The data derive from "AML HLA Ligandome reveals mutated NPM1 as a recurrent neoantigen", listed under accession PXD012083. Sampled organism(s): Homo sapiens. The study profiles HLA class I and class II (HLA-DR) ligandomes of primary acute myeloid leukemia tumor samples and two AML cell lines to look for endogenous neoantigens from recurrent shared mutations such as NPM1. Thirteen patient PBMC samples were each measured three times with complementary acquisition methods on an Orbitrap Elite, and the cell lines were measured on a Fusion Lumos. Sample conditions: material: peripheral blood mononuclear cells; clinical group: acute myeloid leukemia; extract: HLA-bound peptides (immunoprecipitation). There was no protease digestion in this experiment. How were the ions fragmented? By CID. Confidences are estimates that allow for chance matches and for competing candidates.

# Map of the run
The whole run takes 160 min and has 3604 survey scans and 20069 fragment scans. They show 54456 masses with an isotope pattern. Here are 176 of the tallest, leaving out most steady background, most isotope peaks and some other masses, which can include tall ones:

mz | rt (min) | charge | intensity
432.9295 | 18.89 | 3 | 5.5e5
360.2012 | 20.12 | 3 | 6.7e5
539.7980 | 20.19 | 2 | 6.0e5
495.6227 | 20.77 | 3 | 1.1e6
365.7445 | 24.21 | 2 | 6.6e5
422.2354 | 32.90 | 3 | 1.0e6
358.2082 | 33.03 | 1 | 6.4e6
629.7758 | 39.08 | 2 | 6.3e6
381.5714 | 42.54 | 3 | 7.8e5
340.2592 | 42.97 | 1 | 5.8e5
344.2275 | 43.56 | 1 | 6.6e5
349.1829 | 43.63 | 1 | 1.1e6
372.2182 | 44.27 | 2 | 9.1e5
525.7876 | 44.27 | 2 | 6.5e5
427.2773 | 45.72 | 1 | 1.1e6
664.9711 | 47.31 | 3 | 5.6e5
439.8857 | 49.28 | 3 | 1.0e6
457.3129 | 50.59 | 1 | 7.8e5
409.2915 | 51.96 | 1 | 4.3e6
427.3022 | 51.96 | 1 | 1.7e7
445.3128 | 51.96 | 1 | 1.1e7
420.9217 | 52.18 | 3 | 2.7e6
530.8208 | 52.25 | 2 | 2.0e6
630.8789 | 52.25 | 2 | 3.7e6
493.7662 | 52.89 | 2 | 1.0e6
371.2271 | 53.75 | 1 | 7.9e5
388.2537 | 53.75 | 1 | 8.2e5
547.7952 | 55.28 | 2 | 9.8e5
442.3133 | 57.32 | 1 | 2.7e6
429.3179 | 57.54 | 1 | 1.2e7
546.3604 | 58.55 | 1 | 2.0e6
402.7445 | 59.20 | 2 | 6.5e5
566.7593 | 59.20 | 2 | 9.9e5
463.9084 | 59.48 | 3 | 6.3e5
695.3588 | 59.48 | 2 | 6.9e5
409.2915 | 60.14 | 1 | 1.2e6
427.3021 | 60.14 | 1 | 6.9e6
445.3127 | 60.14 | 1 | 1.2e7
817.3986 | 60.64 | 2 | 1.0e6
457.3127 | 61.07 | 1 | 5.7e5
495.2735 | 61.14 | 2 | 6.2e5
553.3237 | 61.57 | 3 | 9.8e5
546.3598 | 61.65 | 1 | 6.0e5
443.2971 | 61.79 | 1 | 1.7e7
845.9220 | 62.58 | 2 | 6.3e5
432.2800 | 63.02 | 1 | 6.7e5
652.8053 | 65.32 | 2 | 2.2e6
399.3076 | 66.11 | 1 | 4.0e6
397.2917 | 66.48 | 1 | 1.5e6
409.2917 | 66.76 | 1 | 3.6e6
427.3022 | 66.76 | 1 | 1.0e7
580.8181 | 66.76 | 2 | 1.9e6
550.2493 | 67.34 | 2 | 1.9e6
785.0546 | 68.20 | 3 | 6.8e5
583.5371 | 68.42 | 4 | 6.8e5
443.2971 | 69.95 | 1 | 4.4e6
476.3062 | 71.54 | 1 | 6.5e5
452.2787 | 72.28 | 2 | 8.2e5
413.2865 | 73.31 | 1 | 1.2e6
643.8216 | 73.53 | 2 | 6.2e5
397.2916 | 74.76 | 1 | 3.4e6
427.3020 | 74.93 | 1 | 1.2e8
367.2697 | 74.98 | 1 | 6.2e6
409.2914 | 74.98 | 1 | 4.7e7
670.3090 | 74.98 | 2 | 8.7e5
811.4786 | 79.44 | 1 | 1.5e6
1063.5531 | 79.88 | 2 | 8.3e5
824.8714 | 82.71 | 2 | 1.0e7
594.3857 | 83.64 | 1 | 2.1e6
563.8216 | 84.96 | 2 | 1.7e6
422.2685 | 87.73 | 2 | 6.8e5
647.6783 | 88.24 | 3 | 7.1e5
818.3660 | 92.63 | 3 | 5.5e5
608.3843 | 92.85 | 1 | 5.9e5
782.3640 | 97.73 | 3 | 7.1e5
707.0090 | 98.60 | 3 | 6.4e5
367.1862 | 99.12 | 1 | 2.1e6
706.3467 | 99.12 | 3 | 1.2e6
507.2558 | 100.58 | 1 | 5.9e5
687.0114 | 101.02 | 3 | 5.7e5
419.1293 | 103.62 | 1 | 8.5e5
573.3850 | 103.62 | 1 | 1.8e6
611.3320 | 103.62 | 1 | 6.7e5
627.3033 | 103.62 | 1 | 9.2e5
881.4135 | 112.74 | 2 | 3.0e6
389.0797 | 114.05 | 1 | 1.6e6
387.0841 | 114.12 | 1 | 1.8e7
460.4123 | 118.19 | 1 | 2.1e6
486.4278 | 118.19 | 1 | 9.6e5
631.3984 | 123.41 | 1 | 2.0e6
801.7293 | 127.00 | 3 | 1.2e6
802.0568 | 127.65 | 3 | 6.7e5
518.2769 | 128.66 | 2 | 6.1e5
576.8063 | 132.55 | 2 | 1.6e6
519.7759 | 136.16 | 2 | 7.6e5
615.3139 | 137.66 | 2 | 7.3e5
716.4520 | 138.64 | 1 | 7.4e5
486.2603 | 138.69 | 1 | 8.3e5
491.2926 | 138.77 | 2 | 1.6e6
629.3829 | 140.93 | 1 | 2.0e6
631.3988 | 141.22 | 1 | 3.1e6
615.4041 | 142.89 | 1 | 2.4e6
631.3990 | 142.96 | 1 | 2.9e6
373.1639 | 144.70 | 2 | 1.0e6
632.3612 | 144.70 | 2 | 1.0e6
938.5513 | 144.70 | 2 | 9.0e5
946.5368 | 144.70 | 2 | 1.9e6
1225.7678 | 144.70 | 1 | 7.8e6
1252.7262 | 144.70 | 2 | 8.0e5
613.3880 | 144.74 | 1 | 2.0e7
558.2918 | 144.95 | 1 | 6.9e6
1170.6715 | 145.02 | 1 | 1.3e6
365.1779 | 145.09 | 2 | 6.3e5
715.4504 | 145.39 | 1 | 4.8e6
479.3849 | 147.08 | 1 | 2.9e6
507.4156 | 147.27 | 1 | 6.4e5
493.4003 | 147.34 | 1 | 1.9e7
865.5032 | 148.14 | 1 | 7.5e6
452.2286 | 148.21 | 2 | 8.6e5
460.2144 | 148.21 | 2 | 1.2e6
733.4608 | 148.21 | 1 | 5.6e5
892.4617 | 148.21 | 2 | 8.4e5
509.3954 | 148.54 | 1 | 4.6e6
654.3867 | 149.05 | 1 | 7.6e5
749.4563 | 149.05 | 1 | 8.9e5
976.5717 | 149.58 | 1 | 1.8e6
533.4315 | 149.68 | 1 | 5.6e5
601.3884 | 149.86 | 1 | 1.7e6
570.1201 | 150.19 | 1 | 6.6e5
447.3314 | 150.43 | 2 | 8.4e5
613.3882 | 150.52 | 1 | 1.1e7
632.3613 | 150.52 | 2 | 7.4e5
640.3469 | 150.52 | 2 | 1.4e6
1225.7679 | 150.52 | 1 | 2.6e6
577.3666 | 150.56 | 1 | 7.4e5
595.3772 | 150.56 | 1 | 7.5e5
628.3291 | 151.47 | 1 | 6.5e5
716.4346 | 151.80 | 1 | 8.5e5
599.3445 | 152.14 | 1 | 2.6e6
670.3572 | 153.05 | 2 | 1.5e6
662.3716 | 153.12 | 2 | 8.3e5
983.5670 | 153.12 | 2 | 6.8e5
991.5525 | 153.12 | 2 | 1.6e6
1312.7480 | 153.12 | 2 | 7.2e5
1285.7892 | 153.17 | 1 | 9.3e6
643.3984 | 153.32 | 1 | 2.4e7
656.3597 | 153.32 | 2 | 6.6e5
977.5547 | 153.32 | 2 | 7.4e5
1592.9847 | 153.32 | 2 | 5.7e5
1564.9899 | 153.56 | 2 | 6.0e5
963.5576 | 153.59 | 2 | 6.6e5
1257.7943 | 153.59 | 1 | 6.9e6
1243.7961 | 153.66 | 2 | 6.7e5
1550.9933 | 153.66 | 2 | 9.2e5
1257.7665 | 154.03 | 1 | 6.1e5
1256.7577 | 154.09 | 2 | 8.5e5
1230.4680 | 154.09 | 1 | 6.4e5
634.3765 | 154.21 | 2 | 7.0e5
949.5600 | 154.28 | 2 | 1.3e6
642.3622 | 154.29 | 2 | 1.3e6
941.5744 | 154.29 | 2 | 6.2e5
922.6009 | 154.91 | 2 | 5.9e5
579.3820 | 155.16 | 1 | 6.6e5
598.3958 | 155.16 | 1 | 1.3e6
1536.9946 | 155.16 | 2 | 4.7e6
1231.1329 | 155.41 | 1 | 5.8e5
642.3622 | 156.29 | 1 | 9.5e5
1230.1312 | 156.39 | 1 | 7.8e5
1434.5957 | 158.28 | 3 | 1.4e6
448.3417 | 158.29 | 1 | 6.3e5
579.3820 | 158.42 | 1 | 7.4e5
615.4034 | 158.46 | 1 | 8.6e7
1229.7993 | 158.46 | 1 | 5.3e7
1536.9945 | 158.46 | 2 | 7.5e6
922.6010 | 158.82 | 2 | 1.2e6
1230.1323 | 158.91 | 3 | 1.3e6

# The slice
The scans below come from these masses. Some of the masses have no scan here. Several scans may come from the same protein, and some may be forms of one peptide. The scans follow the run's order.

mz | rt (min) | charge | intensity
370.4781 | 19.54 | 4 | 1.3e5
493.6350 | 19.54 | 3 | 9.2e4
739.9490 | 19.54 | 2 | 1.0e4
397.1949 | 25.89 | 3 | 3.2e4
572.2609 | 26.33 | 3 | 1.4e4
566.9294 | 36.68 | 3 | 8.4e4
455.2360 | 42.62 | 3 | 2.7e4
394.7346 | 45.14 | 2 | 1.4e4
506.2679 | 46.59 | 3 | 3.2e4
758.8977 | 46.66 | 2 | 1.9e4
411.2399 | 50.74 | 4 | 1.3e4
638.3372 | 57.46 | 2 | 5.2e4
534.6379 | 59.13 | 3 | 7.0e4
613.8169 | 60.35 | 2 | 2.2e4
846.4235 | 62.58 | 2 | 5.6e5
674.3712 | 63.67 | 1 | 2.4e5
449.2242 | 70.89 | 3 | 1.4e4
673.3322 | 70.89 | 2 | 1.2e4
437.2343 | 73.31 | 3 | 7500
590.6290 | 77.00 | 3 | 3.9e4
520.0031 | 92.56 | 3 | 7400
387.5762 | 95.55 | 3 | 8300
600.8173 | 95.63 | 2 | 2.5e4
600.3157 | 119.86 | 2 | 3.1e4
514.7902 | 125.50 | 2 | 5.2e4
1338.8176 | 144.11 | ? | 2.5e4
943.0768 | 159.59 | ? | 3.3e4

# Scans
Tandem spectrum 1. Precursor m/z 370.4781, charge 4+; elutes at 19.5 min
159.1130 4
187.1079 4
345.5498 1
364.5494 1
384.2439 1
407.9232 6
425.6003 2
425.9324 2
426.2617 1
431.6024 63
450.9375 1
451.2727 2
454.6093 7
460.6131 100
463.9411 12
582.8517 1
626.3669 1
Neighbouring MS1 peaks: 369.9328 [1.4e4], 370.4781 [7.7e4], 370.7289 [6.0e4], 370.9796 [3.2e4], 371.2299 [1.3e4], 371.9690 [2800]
Fragment matches: [(384.2439, "y10+++"), (407.9232, "y11+++"), (431.6024, "y12+++"), (460.6131, "y13+++"), (187.1079, "b2"), (159.1130, "a2")]
First choice: VSAAQRGKARPLPK (probable, 90%)
Protein: Heterochromatin protein 1-binding protein 3 (HP1BP3, Q5SSJ5)

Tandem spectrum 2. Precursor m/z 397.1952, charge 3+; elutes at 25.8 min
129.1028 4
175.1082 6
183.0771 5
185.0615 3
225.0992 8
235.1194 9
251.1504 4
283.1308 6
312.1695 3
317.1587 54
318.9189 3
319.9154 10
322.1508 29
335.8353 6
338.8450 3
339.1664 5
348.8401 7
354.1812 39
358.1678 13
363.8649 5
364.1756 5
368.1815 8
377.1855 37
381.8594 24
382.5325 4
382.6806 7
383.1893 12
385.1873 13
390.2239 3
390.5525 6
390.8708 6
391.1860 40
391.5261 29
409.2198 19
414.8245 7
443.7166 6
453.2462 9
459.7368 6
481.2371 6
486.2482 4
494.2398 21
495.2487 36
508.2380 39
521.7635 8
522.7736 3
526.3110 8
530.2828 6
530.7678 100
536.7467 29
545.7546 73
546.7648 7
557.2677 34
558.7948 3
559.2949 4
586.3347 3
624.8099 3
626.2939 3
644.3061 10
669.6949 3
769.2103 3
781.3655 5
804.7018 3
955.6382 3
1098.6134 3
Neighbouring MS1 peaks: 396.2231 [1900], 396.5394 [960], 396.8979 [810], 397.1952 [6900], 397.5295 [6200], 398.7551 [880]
Fragment matches: [(175.1082, "y2"), (312.1695, "y3"), (409.2198, "y4"), (317.1587, "y6++"), (459.7368, "y8++"), (495.2487, "y9++"), (530.7678, "y10++"), (354.1812, "y10+++"), (557.2677, "b5"), (644.3061, "b6"), (781.3655, "b7"), (391.1860, "b7++"), (508.2380, "b9++"), (536.7467, "b10++"), (486.2482, "y9-H2O++"), (521.7635, "y10-H2O++"), (183.0771, "b2-H2O"), (626.2939, "b6-H2O"), (391.5261, "prec-NH3+++"), (225.0992, "int(SH)"), (235.1194, "int(HP)"), (322.1508, "int(SHP)")]
First choice: [Acetyl]-SAARESHPHGV (confident, 99%)
Protein: Small acidic protein (SMAP, O00193)

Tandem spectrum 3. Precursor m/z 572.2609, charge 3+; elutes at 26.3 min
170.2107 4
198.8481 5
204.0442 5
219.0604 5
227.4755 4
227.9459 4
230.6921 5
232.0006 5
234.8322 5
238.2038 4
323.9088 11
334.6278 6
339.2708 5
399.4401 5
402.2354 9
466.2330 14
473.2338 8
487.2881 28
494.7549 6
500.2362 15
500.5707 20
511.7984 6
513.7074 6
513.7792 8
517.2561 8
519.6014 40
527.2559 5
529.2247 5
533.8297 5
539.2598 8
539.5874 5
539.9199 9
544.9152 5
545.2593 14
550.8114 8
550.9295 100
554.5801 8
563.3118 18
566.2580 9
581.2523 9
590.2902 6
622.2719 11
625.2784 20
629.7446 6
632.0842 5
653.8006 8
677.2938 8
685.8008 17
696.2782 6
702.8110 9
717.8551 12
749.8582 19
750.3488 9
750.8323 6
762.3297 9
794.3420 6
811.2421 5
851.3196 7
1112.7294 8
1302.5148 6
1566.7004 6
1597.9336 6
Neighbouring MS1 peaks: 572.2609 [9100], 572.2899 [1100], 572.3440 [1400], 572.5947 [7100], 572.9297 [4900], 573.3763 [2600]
Fragment matches: [(466.2330, "y4"), (581.2523, "y5"), (696.2782, "y6"), (685.8008, "y11++"), (749.8582, "y12++"), (500.2362, "y12+++"), (473.2338, "b4"), (625.2784, "b10++"), (402.2354, "y4-CH4SO"), (517.2561, "y5-CH4SO"), (653.8006, "y11-CH4SO++"), (677.2938, "y11-NH3++"), (702.8110, "b12-NH3++"), (550.9295, "prec-CH4SO+++"), (566.2580, "prec-H2O+++"), (500.5707, "y12+++ isotope")]
First choice: SEKQERNFDDATM[Oxidation]K (probable, 90%)
Protein: Calponin-2 (CNN2, Q99439)

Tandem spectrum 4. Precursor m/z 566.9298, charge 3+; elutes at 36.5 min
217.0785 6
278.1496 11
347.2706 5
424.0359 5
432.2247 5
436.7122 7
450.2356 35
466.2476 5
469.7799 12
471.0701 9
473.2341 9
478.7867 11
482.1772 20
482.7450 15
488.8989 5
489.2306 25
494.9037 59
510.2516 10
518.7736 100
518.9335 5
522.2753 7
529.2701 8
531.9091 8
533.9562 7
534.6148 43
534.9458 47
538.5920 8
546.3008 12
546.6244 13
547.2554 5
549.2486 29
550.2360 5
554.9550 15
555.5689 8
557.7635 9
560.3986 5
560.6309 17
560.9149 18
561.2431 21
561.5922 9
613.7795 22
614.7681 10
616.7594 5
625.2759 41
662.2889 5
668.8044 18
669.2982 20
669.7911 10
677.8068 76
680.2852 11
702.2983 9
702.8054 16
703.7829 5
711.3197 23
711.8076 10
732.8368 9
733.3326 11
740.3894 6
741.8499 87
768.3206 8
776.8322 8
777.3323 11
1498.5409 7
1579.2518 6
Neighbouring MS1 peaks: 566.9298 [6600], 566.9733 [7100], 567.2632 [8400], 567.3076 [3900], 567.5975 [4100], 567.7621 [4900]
Relative to scan 3, the neutral mass is about 15.99 Da lighter. Shared peaks include scan 3's b4 and b10++. Shifted by that mass, divided by the ion's charge: scan 3's y4 to 450.2356, y6 to 680.2852, y11++ to 677.8068, y12++ to 741.8499, y12+++ to 494.9037.
Fragment matches: [(278.1496, "y2"), (450.2356, "y4"), (680.2852, "y6"), (549.2486, "y9++"), (613.7795, "y10++"), (677.8068, "y11++"), (741.8499, "y12++"), (494.9037, "y12+++"), (217.0785, "b2"), (473.2341, "b4"), (436.7122, "b7++"), (510.2516, "b8++"), (625.2759, "b10++"), (711.3197, "b12++"), (776.8322, "b13++"), (432.2247, "y4-H2O"), (547.2554, "y5-H2O"), (662.2889, "y6-H2O"), (668.8044, "y11-H2O++"), (669.2982, "y11-NH3++"), (732.8368, "y12-H2O++"), (733.3326, "y12-NH3++"), (616.7594, "b10-NH3++"), (702.2983, "b12-H2O++"), (702.8054, "b12-NH3++"), (768.3206, "b13-NH3++"), (560.9149, "prec-H2O+++"), (561.2431, "prec-NH3+++"), (777.3323, "b13++ isotope")]
First choice: SEKQERNFDDATMK (confident, 99%)
Protein: Calponin-2 (CNN2, Q99439)

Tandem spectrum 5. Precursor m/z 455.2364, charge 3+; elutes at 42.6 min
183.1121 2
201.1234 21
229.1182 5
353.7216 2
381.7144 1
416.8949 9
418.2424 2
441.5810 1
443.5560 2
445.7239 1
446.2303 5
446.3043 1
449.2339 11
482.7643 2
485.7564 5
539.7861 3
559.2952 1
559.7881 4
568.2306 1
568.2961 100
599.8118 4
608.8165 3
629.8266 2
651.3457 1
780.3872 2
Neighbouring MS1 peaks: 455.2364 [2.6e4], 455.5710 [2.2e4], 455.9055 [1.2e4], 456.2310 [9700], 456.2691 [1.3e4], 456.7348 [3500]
Fragment matches: [(353.7216, "y5++"), (418.2424, "y6++"), (482.7643, "y7++"), (539.7861, "y8++"), (568.2961, "y9++"), (416.8949, "y10+++"), (229.1182, "b2"), (599.8118, "b10++"), (559.2952, "y9-H2O++"), (559.7881, "y9-NH3++"), (201.1234, "a2"), (449.2339, "prec-H2O+++")]
First choice: DLGNEERKQKF (confident, 99%)
Protein: Small acidic protein (SMAP, O00193)

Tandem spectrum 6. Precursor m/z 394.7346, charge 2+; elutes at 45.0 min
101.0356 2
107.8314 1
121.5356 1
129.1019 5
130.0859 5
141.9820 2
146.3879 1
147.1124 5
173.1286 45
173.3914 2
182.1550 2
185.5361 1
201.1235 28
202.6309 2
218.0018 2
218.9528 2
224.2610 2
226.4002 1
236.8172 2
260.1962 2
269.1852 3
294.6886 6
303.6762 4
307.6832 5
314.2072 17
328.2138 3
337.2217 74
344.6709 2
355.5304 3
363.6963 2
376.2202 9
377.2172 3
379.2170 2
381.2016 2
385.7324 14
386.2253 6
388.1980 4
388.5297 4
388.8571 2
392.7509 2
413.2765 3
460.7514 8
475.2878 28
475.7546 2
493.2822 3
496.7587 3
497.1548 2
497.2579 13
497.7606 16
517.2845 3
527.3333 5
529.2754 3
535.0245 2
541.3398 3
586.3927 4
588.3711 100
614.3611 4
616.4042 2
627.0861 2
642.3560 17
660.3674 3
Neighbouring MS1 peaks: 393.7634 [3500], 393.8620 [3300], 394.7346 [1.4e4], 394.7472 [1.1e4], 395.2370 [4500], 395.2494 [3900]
Fragment matches: [(147.1124, "y1"), (260.1962, "y2"), (202.6309, "y4++"), (475.2878, "y5"), (660.3674, "y7"), (529.2754, "b6"), (642.3560, "b7"), (129.1019, "y1-H2O"), (130.0859, "y1-NH3"), (614.3611, "a7"), (385.7324, "prec-H2O++"), (386.2253, "prec-NH3++")]
First choice: KQGASGIK (unlikely, 35%); or something unlisted (likely, 65%)
Protein: Vitamin K-dependent protein S (PROS1, P07225), if the peptide is right

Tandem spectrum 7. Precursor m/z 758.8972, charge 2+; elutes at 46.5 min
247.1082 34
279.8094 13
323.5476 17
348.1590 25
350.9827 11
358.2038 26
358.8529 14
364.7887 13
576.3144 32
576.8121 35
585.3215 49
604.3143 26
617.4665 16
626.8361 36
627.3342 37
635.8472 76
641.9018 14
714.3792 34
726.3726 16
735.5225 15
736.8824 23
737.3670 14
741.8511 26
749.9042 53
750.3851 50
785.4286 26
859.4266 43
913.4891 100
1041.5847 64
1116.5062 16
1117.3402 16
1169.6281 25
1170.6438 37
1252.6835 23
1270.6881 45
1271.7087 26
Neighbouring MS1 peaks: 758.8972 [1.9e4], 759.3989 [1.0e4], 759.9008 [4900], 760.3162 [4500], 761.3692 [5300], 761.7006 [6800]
Fragment matches: [(247.1082, "y2"), (348.1590, "y3"), (604.3143, "y5"), (1271.7087, "y11"), (714.3792, "b7"), (785.4286, "b8"), (913.4891, "b9"), (1041.5847, "b10"), (1169.6281, "b11"), (585.3215, "b11++"), (1270.6881, "b12"), (635.8472, "b12++"), (576.3144, "b11-H2O++"), (576.8121, "b11-NH3++"), (1252.6835, "b12-H2O"), (626.8361, "b12-H2O++"), (627.3342, "b12-NH3++"), (749.9042, "prec-H2O++"), (750.3851, "prec-NH3++")]
First choice: SASQLARAQKQTPM (confident, 99%)
Protein: Heterochromatin protein 1-binding protein 3 (HP1BP3, Q5SSJ5)

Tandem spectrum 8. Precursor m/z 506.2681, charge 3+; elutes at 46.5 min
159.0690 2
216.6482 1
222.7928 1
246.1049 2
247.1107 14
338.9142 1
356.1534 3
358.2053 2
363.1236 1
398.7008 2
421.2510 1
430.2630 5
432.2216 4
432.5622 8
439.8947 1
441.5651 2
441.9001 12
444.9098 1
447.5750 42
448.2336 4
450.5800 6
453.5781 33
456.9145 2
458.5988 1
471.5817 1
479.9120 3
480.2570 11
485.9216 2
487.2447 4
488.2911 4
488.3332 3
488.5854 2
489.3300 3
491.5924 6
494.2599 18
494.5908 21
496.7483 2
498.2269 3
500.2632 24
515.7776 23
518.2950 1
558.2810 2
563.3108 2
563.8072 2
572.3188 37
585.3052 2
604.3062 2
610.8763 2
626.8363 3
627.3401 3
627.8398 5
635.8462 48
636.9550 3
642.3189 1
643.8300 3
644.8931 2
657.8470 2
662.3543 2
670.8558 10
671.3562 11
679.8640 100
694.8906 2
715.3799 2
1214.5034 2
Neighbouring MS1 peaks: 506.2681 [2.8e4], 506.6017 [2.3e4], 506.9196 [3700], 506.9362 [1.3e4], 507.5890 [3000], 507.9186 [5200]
The same neutral mass as scan 7, at another charge and at about the same time. Recurring here: that scan's b12++, y2 and y5.
Fragment matches: [(247.1107, "y2"), (604.3062, "y5"), (480.2570, "y8++"), (515.7776, "y9++"), (572.3188, "y10++"), (679.8640, "y12++"), (453.5781, "y12+++"), (715.3799, "y13++"), (246.1049, "b3"), (487.2447, "b5"), (558.2810, "b6"), (635.8462, "b12++"), (563.3108, "y10-H2O++"), (563.8072, "y10-NH3++"), (627.8398, "y11-NH3++"), (670.8558, "y12-H2O++"), (671.3562, "y12-NH3++"), (356.1534, "b4-H2O"), (448.2336, "b9-H2O++"), (626.8363, "b12-H2O++"), (627.3401, "b12-NH3++"), (500.2632, "prec-H2O+++"), (358.2053, "int(KQT)")]
First choice: SASQLARAQKQTPM (confident, 99%)
Protein: Heterochromatin protein 1-binding protein 3 (HP1BP3, Q5SSJ5)

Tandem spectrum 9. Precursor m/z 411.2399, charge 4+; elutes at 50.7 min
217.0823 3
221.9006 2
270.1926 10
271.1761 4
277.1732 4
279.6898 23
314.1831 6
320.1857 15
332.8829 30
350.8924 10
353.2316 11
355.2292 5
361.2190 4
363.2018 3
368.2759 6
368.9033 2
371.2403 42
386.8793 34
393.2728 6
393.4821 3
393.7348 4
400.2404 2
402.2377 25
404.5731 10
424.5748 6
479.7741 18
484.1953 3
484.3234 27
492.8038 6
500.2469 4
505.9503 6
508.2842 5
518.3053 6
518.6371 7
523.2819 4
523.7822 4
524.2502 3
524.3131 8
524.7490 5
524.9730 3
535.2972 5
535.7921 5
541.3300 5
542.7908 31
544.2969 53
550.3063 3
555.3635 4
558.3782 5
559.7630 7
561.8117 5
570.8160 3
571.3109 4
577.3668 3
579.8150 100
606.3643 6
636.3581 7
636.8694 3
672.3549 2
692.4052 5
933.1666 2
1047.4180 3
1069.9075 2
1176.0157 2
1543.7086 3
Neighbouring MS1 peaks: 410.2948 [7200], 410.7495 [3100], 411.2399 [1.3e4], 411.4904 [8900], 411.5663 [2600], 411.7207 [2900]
Fragment matches: [(558.3782, "y5"), (279.6898, "y5++"), (277.1732, "y7+++"), (479.7741, "y8++"), (320.1857, "y8+++"), (544.2969, "y9++"), (363.2018, "y9+++"), (579.8150, "y10++"), (386.8793, "y10+++"), (636.3581, "y11++"), (424.5748, "y11+++"), (270.1926, "b2"), (371.2403, "b3"), (484.3234, "b4"), (555.3635, "b5"), (542.7908, "b9++"), (518.3053, "b13+++"), (271.1761, "y5-NH3++"), (535.2972, "y9-H2O++"), (570.8160, "y10-H2O++"), (353.2316, "b3-H2O"), (518.6371, "b13+++ isotope")]
First choice: RLTIAEERDKRLAA (confident, 99%)
Protein: Small ribosomal subunit protein eS4, X isoform (RPS4X, P62701) (or a close relative)

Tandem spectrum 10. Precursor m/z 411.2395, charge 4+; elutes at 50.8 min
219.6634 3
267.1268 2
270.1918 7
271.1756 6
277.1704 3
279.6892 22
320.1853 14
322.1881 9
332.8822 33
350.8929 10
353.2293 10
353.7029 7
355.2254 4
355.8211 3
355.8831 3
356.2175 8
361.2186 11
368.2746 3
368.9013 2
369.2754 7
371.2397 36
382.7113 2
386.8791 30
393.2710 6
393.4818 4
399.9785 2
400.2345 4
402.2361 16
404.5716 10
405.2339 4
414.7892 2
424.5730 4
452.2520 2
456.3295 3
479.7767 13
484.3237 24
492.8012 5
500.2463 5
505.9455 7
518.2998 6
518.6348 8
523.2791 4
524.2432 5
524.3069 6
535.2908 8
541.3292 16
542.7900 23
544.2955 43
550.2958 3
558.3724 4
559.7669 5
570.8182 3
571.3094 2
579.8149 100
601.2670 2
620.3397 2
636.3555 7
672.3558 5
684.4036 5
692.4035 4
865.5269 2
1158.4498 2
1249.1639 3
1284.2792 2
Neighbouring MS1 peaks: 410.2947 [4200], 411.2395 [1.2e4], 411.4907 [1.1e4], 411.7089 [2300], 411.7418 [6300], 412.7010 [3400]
Same precursor as scan 9 and at about the same time. Recurring here: scan 9's y7+++, y8++, y8+++, y9++, y10++, y10+++, y11++ and y11+++.
Fragment matches: [(558.3724, "y5"), (279.6892, "y5++"), (277.1704, "y7+++"), (479.7767, "y8++"), (320.1853, "y8+++"), (544.2955, "y9++"), (579.8149, "y10++"), (386.8791, "y10+++"), (636.3555, "y11++"), (424.5730, "y11+++"), (270.1918, "b2"), (371.2397, "b3"), (484.3237, "b4"), (684.4036, "b6"), (542.7900, "b9++"), (518.2998, "b13+++"), (271.1756, "y5-NH3++"), (535.2908, "y9-H2O++"), (353.2293, "b3-H2O"), (456.3295, "a4"), (518.6348, "b13+++ isotope")]
First choice: RLTIAEERDKRLAA (confident, 99%)
Protein: Small ribosomal subunit protein eS4, X isoform (RPS4X, P62701) (or a close relative)

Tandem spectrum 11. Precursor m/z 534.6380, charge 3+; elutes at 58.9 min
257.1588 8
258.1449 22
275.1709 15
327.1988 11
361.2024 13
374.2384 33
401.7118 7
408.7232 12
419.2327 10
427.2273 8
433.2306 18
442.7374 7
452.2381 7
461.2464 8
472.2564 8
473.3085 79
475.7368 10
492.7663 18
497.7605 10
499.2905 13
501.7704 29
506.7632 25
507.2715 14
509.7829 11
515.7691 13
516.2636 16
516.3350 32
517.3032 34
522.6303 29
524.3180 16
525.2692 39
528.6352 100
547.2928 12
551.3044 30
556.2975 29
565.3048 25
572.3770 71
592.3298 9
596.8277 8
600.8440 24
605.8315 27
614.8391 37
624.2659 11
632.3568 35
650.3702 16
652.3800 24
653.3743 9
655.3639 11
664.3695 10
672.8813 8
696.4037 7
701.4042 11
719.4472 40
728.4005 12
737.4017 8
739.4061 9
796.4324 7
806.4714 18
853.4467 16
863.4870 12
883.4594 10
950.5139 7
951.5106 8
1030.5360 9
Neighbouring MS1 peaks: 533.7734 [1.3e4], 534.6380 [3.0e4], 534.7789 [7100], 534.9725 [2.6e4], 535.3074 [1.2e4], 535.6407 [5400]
Fragment matches: [(275.1709, "y2"), (374.2384, "y3"), (473.3085, "y4"), (572.3770, "y5"), (719.4472, "y6"), (806.4714, "y7"), (863.4870, "y8"), (950.5139, "y9"), (632.3568, "y13++"), (696.4037, "y14++"), (524.3180, "b5"), (652.3800, "b7"), (739.4061, "b8"), (796.4324, "b9"), (883.4594, "b10"), (1030.5360, "b11"), (515.7691, "b11++"), (565.3048, "b12++"), (614.8391, "b13++"), (664.3695, "b14++"), (728.4005, "b15++"), (257.1588, "y2-H2O"), (258.1449, "y2-NH3"), (361.2024, "b8-H2O++"), (433.2306, "b10-H2O++"), (506.7632, "b11-H2O++"), (556.2975, "b12-H2O++"), (605.8315, "b13-H2O++"), (655.3639, "b14-H2O++"), (528.6352, "prec-H2O+++"), (951.5106, "y9 isotope")]
First choice: [Gln->pyro-Glu]-QVKGKGASGSFVVVQK (confident, 99%)
Protein: Heterochromatin protein 1-binding protein 3 (HP1BP3, Q5SSJ5)

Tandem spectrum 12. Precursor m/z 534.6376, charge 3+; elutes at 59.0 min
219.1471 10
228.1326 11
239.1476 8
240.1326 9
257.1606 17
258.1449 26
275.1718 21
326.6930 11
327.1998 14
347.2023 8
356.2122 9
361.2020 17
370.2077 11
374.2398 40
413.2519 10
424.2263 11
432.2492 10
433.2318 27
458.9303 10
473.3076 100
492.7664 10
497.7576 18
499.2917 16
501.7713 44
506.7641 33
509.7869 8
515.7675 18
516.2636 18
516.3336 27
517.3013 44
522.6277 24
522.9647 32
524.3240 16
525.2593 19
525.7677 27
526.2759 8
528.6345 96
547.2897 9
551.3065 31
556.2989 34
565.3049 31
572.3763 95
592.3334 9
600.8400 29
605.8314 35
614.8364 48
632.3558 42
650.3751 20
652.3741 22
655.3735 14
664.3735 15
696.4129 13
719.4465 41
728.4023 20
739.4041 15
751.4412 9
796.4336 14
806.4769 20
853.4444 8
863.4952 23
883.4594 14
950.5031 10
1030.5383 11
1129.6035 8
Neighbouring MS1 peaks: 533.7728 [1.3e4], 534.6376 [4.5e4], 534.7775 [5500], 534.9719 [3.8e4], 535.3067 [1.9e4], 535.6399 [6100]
Same precursor as scan 11 and at about the same time. Shared peaks include that scan's y3, y4, y5, y6, y7, y8, y13++ and y14++.
Fragment matches: [(275.1718, "y2"), (374.2398, "y3"), (473.3076, "y4"), (572.3763, "y5"), (719.4465, "y6"), (806.4769, "y7"), (863.4952, "y8"), (432.2492, "y8++"), (632.3558, "y13++"), (696.4129, "y14++"), (524.3240, "b5"), (652.3741, "b7"), (326.6930, "b7++"), (739.4041, "b8"), (370.2077, "b8++"), (796.4336, "b9"), (883.4594, "b10"), (1030.5383, "b11"), (515.7675, "b11++"), (1129.6035, "b12"), (565.3049, "b12++"), (614.8364, "b13++"), (664.3735, "b14++"), (728.4023, "b15++"), (257.1606, "y2-H2O"), (258.1449, "y2-NH3"), (361.2020, "b8-H2O++"), (433.2318, "b10-H2O++"), (506.7641, "b11-H2O++"), (556.2989, "b12-H2O++"), (605.8314, "b13-H2O++"), (655.3735, "b14-H2O++"), (528.6345, "prec-H2O+++"), (228.1326, "int(VQ)"), (327.1998, "int(VVQ)")]
First choice: [Gln->pyro-Glu]-QVKGKGASGSFVVVQK (confident, 99%)
Protein: Heterochromatin protein 1-binding protein 3 (HP1BP3, Q5SSJ5)

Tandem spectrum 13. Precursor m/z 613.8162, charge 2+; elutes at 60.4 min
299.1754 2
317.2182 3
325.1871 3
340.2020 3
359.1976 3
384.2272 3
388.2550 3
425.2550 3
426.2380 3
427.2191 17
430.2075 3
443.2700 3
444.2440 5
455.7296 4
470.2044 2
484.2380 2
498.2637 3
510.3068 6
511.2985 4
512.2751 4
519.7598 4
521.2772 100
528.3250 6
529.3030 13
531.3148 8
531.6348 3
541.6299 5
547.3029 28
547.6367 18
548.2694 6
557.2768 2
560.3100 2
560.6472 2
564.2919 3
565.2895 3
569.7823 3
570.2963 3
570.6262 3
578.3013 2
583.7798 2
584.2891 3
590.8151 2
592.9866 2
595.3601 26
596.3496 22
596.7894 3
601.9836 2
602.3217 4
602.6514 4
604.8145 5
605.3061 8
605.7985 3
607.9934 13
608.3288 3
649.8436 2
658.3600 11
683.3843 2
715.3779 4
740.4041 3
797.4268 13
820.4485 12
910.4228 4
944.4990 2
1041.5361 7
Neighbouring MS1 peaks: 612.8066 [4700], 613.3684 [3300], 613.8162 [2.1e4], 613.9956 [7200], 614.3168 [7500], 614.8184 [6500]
Fragment matches: [(317.2182, "y3"), (388.2550, "y4"), (683.3843, "y7"), (740.4041, "y8"), (797.4268, "y9"), (944.4990, "y10"), (521.2772, "y11++"), (578.3013, "y12++"), (430.2075, "b4"), (910.4228, "b10"), (519.7598, "b11++"), (548.2694, "b12++"), (512.2751, "y11-H2O++"), (569.7823, "y12-NH3++"), (470.2044, "b5-NH3"), (604.8145, "prec-H2O++"), (605.3061, "prec-NH3++")]
First choice: ANPFGGASHAKGI (confident, 99%)
Protein: Small ribosomal subunit protein uS12 (RPS23, P62266)

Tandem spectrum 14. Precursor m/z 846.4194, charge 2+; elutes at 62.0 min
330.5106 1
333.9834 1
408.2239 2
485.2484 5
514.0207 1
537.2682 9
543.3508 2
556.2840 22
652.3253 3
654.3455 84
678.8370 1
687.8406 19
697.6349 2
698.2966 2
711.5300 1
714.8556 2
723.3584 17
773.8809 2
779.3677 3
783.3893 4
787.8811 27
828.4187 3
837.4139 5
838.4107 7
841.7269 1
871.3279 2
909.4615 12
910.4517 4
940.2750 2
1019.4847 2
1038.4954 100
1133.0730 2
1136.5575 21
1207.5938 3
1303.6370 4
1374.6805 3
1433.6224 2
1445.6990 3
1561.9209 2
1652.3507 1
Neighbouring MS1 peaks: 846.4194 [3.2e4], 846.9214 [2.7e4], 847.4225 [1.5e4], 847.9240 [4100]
Fragment matches: [(654.3455, "y7"), (783.3893, "y8"), (1136.5575, "y12"), (1207.5938, "y13"), (485.2484, "b4"), (556.2840, "b5"), (838.4107, "b8"), (909.4615, "b9"), (1038.4954, "b10"), (1303.6370, "b13"), (652.3253, "b13++"), (1374.6805, "b14"), (687.8406, "b14++"), (1445.6990, "b15"), (723.3584, "b15++"), (787.8811, "b16++"), (678.8370, "b14-H2O++"), (779.3677, "b16-NH3++"), (837.4139, "prec-H2O++"), (408.2239, "int(PPAAA)"), (537.2682, "int(PPAAAE)")]
First choice: RAQEAPGQAEPPAAAEV (confident, 99%)
Protein: Na(+)/H(+) exchange regulatory cofactor NHE-RF1 (NHERF1, O14745)

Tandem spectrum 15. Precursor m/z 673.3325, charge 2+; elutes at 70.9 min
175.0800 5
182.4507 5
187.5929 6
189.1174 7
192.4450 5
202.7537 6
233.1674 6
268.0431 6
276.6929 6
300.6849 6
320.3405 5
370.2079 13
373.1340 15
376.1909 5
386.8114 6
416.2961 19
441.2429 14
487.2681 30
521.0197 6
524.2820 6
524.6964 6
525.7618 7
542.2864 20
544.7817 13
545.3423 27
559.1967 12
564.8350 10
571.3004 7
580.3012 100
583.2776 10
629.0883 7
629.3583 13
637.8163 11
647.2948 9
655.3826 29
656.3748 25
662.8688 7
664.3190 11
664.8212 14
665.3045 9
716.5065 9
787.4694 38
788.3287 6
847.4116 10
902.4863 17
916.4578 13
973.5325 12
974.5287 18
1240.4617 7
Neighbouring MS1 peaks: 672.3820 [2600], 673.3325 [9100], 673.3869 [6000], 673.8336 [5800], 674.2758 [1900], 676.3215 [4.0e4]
Fragment matches: [(416.2961, "y3"), (545.3423, "y4"), (787.4694, "y6"), (902.4863, "y7"), (973.5325, "y8"), (487.2681, "y8++"), (544.7817, "y9++"), (580.3012, "y10++"), (637.8163, "y11++"), (373.1340, "b4"), (559.1967, "b6"), (656.3748, "y5-H2O"), (571.3004, "y10-H2O++"), (664.3190, "prec-H2O++"), (664.8212, "prec-NH3++")]
First choice: ADADADLEERLK (confident, 99%)
Protein: Charged multivesicular body protein 2a (CHMP2A, O43633)

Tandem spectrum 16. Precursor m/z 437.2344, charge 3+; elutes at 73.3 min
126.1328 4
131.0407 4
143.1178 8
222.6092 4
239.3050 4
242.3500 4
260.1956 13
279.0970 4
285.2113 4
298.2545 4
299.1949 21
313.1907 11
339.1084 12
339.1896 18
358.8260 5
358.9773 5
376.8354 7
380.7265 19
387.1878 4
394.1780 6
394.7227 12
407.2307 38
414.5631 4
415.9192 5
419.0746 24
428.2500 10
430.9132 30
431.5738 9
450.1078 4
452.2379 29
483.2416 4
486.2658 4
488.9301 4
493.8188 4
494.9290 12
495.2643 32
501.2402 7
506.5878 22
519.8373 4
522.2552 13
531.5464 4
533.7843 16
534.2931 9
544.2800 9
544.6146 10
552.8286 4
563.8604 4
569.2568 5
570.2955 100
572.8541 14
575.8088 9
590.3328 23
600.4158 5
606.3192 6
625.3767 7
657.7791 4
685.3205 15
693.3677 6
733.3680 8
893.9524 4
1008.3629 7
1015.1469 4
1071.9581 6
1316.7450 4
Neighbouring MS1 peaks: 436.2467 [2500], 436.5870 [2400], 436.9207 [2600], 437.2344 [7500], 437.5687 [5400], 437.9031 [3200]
Fragment matches: [(407.2307, "y3"), (522.2552, "y4"), (685.3205, "y5"), (570.2955, "y9++"), (625.3767, "b6"), (313.1907, "b6++"), (394.7227, "b7++"), (452.2379, "b8++"), (495.2643, "b5-NH3"), (143.1178, "a2")]
First choice: GLGRQIYDPKY (probable, 90%)
Protein: Calponin-2 (CNN2, Q99439)

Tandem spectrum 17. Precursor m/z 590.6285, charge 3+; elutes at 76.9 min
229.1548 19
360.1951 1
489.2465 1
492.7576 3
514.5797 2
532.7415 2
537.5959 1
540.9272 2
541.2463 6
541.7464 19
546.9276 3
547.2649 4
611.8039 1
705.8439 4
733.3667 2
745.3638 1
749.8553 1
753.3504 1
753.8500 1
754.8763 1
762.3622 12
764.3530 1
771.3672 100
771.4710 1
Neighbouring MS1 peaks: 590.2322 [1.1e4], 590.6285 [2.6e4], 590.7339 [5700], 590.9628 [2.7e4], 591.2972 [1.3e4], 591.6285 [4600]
Fragment matches: [(229.1548, "y2"), (360.1951, "y3"), (611.8039, "b11++"), (705.8439, "b13++"), (771.3672, "b14++"), (733.3667, "b7-H2O"), (762.3622, "b14-H2O++")]
First choice: HADKLGEKVEDSTMPI (possible, 60%); or something unlisted (possible, 40%)
Protein: Heterochromatin protein 1-binding protein 3 (HP1BP3, Q5SSJ5), if the peptide is right

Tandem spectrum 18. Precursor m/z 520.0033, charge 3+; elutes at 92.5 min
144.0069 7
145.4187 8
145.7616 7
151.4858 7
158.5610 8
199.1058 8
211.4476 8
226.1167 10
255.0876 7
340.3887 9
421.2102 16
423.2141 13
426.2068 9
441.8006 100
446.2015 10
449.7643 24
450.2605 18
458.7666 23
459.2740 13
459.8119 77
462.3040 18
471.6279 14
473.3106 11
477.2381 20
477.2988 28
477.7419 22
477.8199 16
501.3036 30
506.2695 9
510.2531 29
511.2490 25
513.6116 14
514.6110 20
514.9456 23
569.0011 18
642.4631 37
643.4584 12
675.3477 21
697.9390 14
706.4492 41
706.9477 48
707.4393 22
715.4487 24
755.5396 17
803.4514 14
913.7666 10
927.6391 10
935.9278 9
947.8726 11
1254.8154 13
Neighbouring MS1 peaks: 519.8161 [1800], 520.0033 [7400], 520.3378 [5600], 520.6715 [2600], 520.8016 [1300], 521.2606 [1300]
Fragment matches: [(642.4631, "y5"), (755.5396, "y6"), (1254.8154, "y11"), (675.3477, "b6"), (803.4514, "b7"), (458.7666, "b8++"), (706.4492, "b12++"), (449.7643, "b8-H2O++"), (450.2605, "b8-NH3++"), (697.9390, "b12-NH3++"), (706.9477, "b12++ isotope")]
First choice: RFVTGNKILRILK (probable, 90%)
Protein: Small ribosomal subunit protein uS15 (RPS13, P62277)

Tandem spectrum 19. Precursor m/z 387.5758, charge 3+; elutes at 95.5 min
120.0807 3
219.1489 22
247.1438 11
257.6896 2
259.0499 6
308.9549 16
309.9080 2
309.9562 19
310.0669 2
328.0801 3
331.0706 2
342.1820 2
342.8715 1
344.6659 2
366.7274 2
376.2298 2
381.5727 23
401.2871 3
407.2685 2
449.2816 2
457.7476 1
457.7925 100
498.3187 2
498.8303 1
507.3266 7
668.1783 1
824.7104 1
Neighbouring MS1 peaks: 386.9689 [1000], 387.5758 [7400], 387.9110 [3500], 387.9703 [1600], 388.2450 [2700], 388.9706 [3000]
Fragment matches: [(401.2871, "y3"), (257.6896, "y4++"), (407.2685, "y7++"), (457.7925, "y8++"), (507.3266, "y9++"), (247.1438, "b2"), (449.2816, "y8-NH3++"), (498.3187, "y9-H2O++"), (219.1489, "a2"), (381.5727, "prec-H2O+++"), (120.0807, "imm. F")]
First choice: FVTGNKILRI (confident, 99%)
Protein: Small ribosomal subunit protein uS15 (RPS13, P62277)

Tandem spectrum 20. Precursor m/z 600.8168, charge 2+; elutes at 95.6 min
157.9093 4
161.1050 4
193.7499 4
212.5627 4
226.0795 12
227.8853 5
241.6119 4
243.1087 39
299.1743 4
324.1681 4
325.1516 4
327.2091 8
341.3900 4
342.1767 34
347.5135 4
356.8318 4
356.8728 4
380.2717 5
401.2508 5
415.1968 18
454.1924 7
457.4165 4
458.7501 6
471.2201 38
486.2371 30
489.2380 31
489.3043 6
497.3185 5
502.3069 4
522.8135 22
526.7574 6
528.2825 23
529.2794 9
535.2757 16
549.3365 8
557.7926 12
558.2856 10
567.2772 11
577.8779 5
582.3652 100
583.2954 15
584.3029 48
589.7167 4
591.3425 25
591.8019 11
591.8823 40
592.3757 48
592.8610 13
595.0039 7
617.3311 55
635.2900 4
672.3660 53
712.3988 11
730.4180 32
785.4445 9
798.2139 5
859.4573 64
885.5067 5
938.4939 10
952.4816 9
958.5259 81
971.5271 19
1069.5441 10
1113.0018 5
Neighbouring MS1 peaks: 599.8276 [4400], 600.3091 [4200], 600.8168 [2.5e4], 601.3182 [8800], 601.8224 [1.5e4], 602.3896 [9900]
Fragment matches: [(489.2380, "y4"), (617.3311, "y5"), (730.4180, "y6"), (859.4573, "y7"), (958.5259, "y8"), (243.1087, "b2"), (342.1767, "b3"), (471.2201, "b4"), (584.3029, "b5"), (712.3988, "b6"), (938.4939, "b8"), (1069.5441, "b9"), (535.2757, "b9++"), (226.0795, "b2-NH3"), (324.1681, "b3-H2O"), (325.1516, "b3-NH3"), (454.1924, "b4-NH3"), (567.2772, "b5-NH3"), (526.7574, "b9-NH3++"), (486.2371, "int(KPEM)")]
First choice: NQVEIKPEMI (confident, 99%)
Protein: Small ribosomal subunit protein uS19 (RPS15, P62841)

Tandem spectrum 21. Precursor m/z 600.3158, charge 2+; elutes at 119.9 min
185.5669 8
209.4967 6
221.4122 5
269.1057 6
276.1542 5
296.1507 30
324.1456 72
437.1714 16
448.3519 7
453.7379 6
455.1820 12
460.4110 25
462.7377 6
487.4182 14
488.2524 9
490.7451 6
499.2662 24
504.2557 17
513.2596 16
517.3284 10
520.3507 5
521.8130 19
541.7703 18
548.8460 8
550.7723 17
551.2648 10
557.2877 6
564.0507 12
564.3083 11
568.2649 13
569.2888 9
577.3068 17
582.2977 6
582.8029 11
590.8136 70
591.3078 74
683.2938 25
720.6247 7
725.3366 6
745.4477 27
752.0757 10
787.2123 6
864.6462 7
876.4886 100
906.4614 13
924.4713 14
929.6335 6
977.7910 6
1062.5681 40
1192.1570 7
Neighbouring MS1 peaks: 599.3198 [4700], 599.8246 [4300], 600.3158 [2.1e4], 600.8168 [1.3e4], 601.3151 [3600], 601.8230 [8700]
Fragment matches: [(276.1542, "y3"), (517.3284, "y5"), (745.4477, "y7"), (876.4886, "y8"), (1062.5681, "y9"), (324.1456, "b2"), (455.1820, "b3"), (568.2649, "b4"), (683.2938, "b5"), (924.4713, "b7"), (462.7377, "b7++"), (513.2596, "b8++"), (541.7703, "b9++"), (437.1714, "b3-H2O"), (906.4614, "b7-H2O"), (453.7379, "b7-H2O++"), (504.2557, "b8-H2O++"), (296.1507, "a2"), (591.3078, "prec-H2O++"), (488.2524, "int(MLDK)")]
First choice: HWMLDKLTGV (confident, 99%)
Protein: Small ribosomal subunit protein eS4, X isoform (RPS4X, P62701) (or a close relative)

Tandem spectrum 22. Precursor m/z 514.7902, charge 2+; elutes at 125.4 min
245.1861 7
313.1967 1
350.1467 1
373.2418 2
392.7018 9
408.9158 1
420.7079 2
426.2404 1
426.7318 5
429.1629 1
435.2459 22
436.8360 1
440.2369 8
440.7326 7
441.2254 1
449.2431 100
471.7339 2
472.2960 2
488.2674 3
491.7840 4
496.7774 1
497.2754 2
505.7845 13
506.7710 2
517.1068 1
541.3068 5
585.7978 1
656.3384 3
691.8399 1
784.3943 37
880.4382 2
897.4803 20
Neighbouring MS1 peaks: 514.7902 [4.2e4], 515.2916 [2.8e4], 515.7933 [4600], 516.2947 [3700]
Fragment matches: [(245.1861, "y2"), (373.2418, "y3"), (488.2674, "y4"), (313.1967, "b3"), (541.3068, "b5"), (656.3384, "b6"), (784.3943, "b7"), (392.7018, "b7++"), (897.4803, "b8"), (449.2431, "b8++"), (880.4382, "b8-NH3"), (440.2369, "b8-H2O++"), (440.7326, "b8-NH3++"), (505.7845, "prec-H2O++")]
First choice: RGVDLDQLL (confident, 98%)
Protein: Small ribosomal subunit protein uS19 (RPS15, P62841)

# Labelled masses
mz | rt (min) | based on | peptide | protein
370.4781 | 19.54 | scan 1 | VSAAQRGKARPLPK | HP1BP3
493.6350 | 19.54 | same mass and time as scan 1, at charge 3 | VSAAQRGKARPLPK | HP1BP3
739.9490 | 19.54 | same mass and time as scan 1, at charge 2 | VSAAQRGKARPLPK | HP1BP3
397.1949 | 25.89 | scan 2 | [Acetyl]-SAARESHPHGV | SMAP
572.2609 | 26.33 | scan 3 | SEKQERNFDDATM[Oxidation]K | CNN2
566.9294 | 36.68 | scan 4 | SEKQERNFDDATMK | CNN2
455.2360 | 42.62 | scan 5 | DLGNEERKQKF | SMAP
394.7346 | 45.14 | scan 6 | KQGASGIK (only a guess) | PROS1, if the peptide is right
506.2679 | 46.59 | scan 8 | SASQLARAQKQTPM | HP1BP3
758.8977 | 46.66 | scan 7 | SASQLARAQKQTPM | HP1BP3
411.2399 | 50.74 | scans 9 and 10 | RLTIAEERDKRLAA | RPS4X (or a close relative)
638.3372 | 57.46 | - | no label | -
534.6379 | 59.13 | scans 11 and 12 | [Gln->pyro-Glu]-QVKGKGASGSFVVVQK | HP1BP3
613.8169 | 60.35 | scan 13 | ANPFGGASHAKGI | RPS23
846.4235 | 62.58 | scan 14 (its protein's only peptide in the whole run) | RAQEAPGQAEPPAAAEV | NHERF1 (rests on one peptide)
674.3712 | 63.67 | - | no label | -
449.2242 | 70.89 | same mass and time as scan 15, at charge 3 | ADADADLEERLK | CHMP2A
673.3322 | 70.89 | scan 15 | ADADADLEERLK | CHMP2A
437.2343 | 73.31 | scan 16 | GLGRQIYDPKY | CNN2
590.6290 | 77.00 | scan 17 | HADKLGEKVEDSTMPI (uncertain) | HP1BP3, if the peptide is right
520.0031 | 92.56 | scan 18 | RFVTGNKILRILK | RPS13
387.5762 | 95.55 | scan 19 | FVTGNKILRI | RPS13
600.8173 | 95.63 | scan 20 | NQVEIKPEMI | RPS15
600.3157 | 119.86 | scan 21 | HWMLDKLTGV | RPS4X (or a close relative)
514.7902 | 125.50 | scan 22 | RGVDLDQLL | RPS15
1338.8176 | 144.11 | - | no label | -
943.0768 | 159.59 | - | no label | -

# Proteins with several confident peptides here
- Scans 1, 7, 8, 11 and 12: 3 peptides of Heterochromatin protein 1-binding protein 3 (HP1BP3, Q5SSJ5). These scans cover residues 140-153, 218-233 and 483-496 of its 553 residues. Scan 17 may belong here too.
- Scans 2 and 5: 2 peptides of Small acidic protein (SMAP, O00193). These scans cover residues 2-12 and 31-41 of its 183 residues.
- Scans 3, 4 and 16: 2 peptides of Calponin-2 (CNN2, Q99439). These scans cover residues 147-160 and 263-273 of its 309 residues.
- Scans 9, 10 and 21: 2 peptides of Small ribosomal subunit protein eS4, X isoform (RPS4X, P62701). These scans cover residues 17-26 and 245-258 of its 263 residues. Each could also come from a close relative.
- Scans 18 and 19: 2 peptides of Small ribosomal subunit protein uS15 (RPS13, P62277). These scans cover residues 64-76 of its 151 residues.
- Scans 20 and 22: 2 peptides of Small ribosomal subunit protein uS19 (RPS15, P62841). These scans cover residues 18-26 and 103-112 of its 145 residues.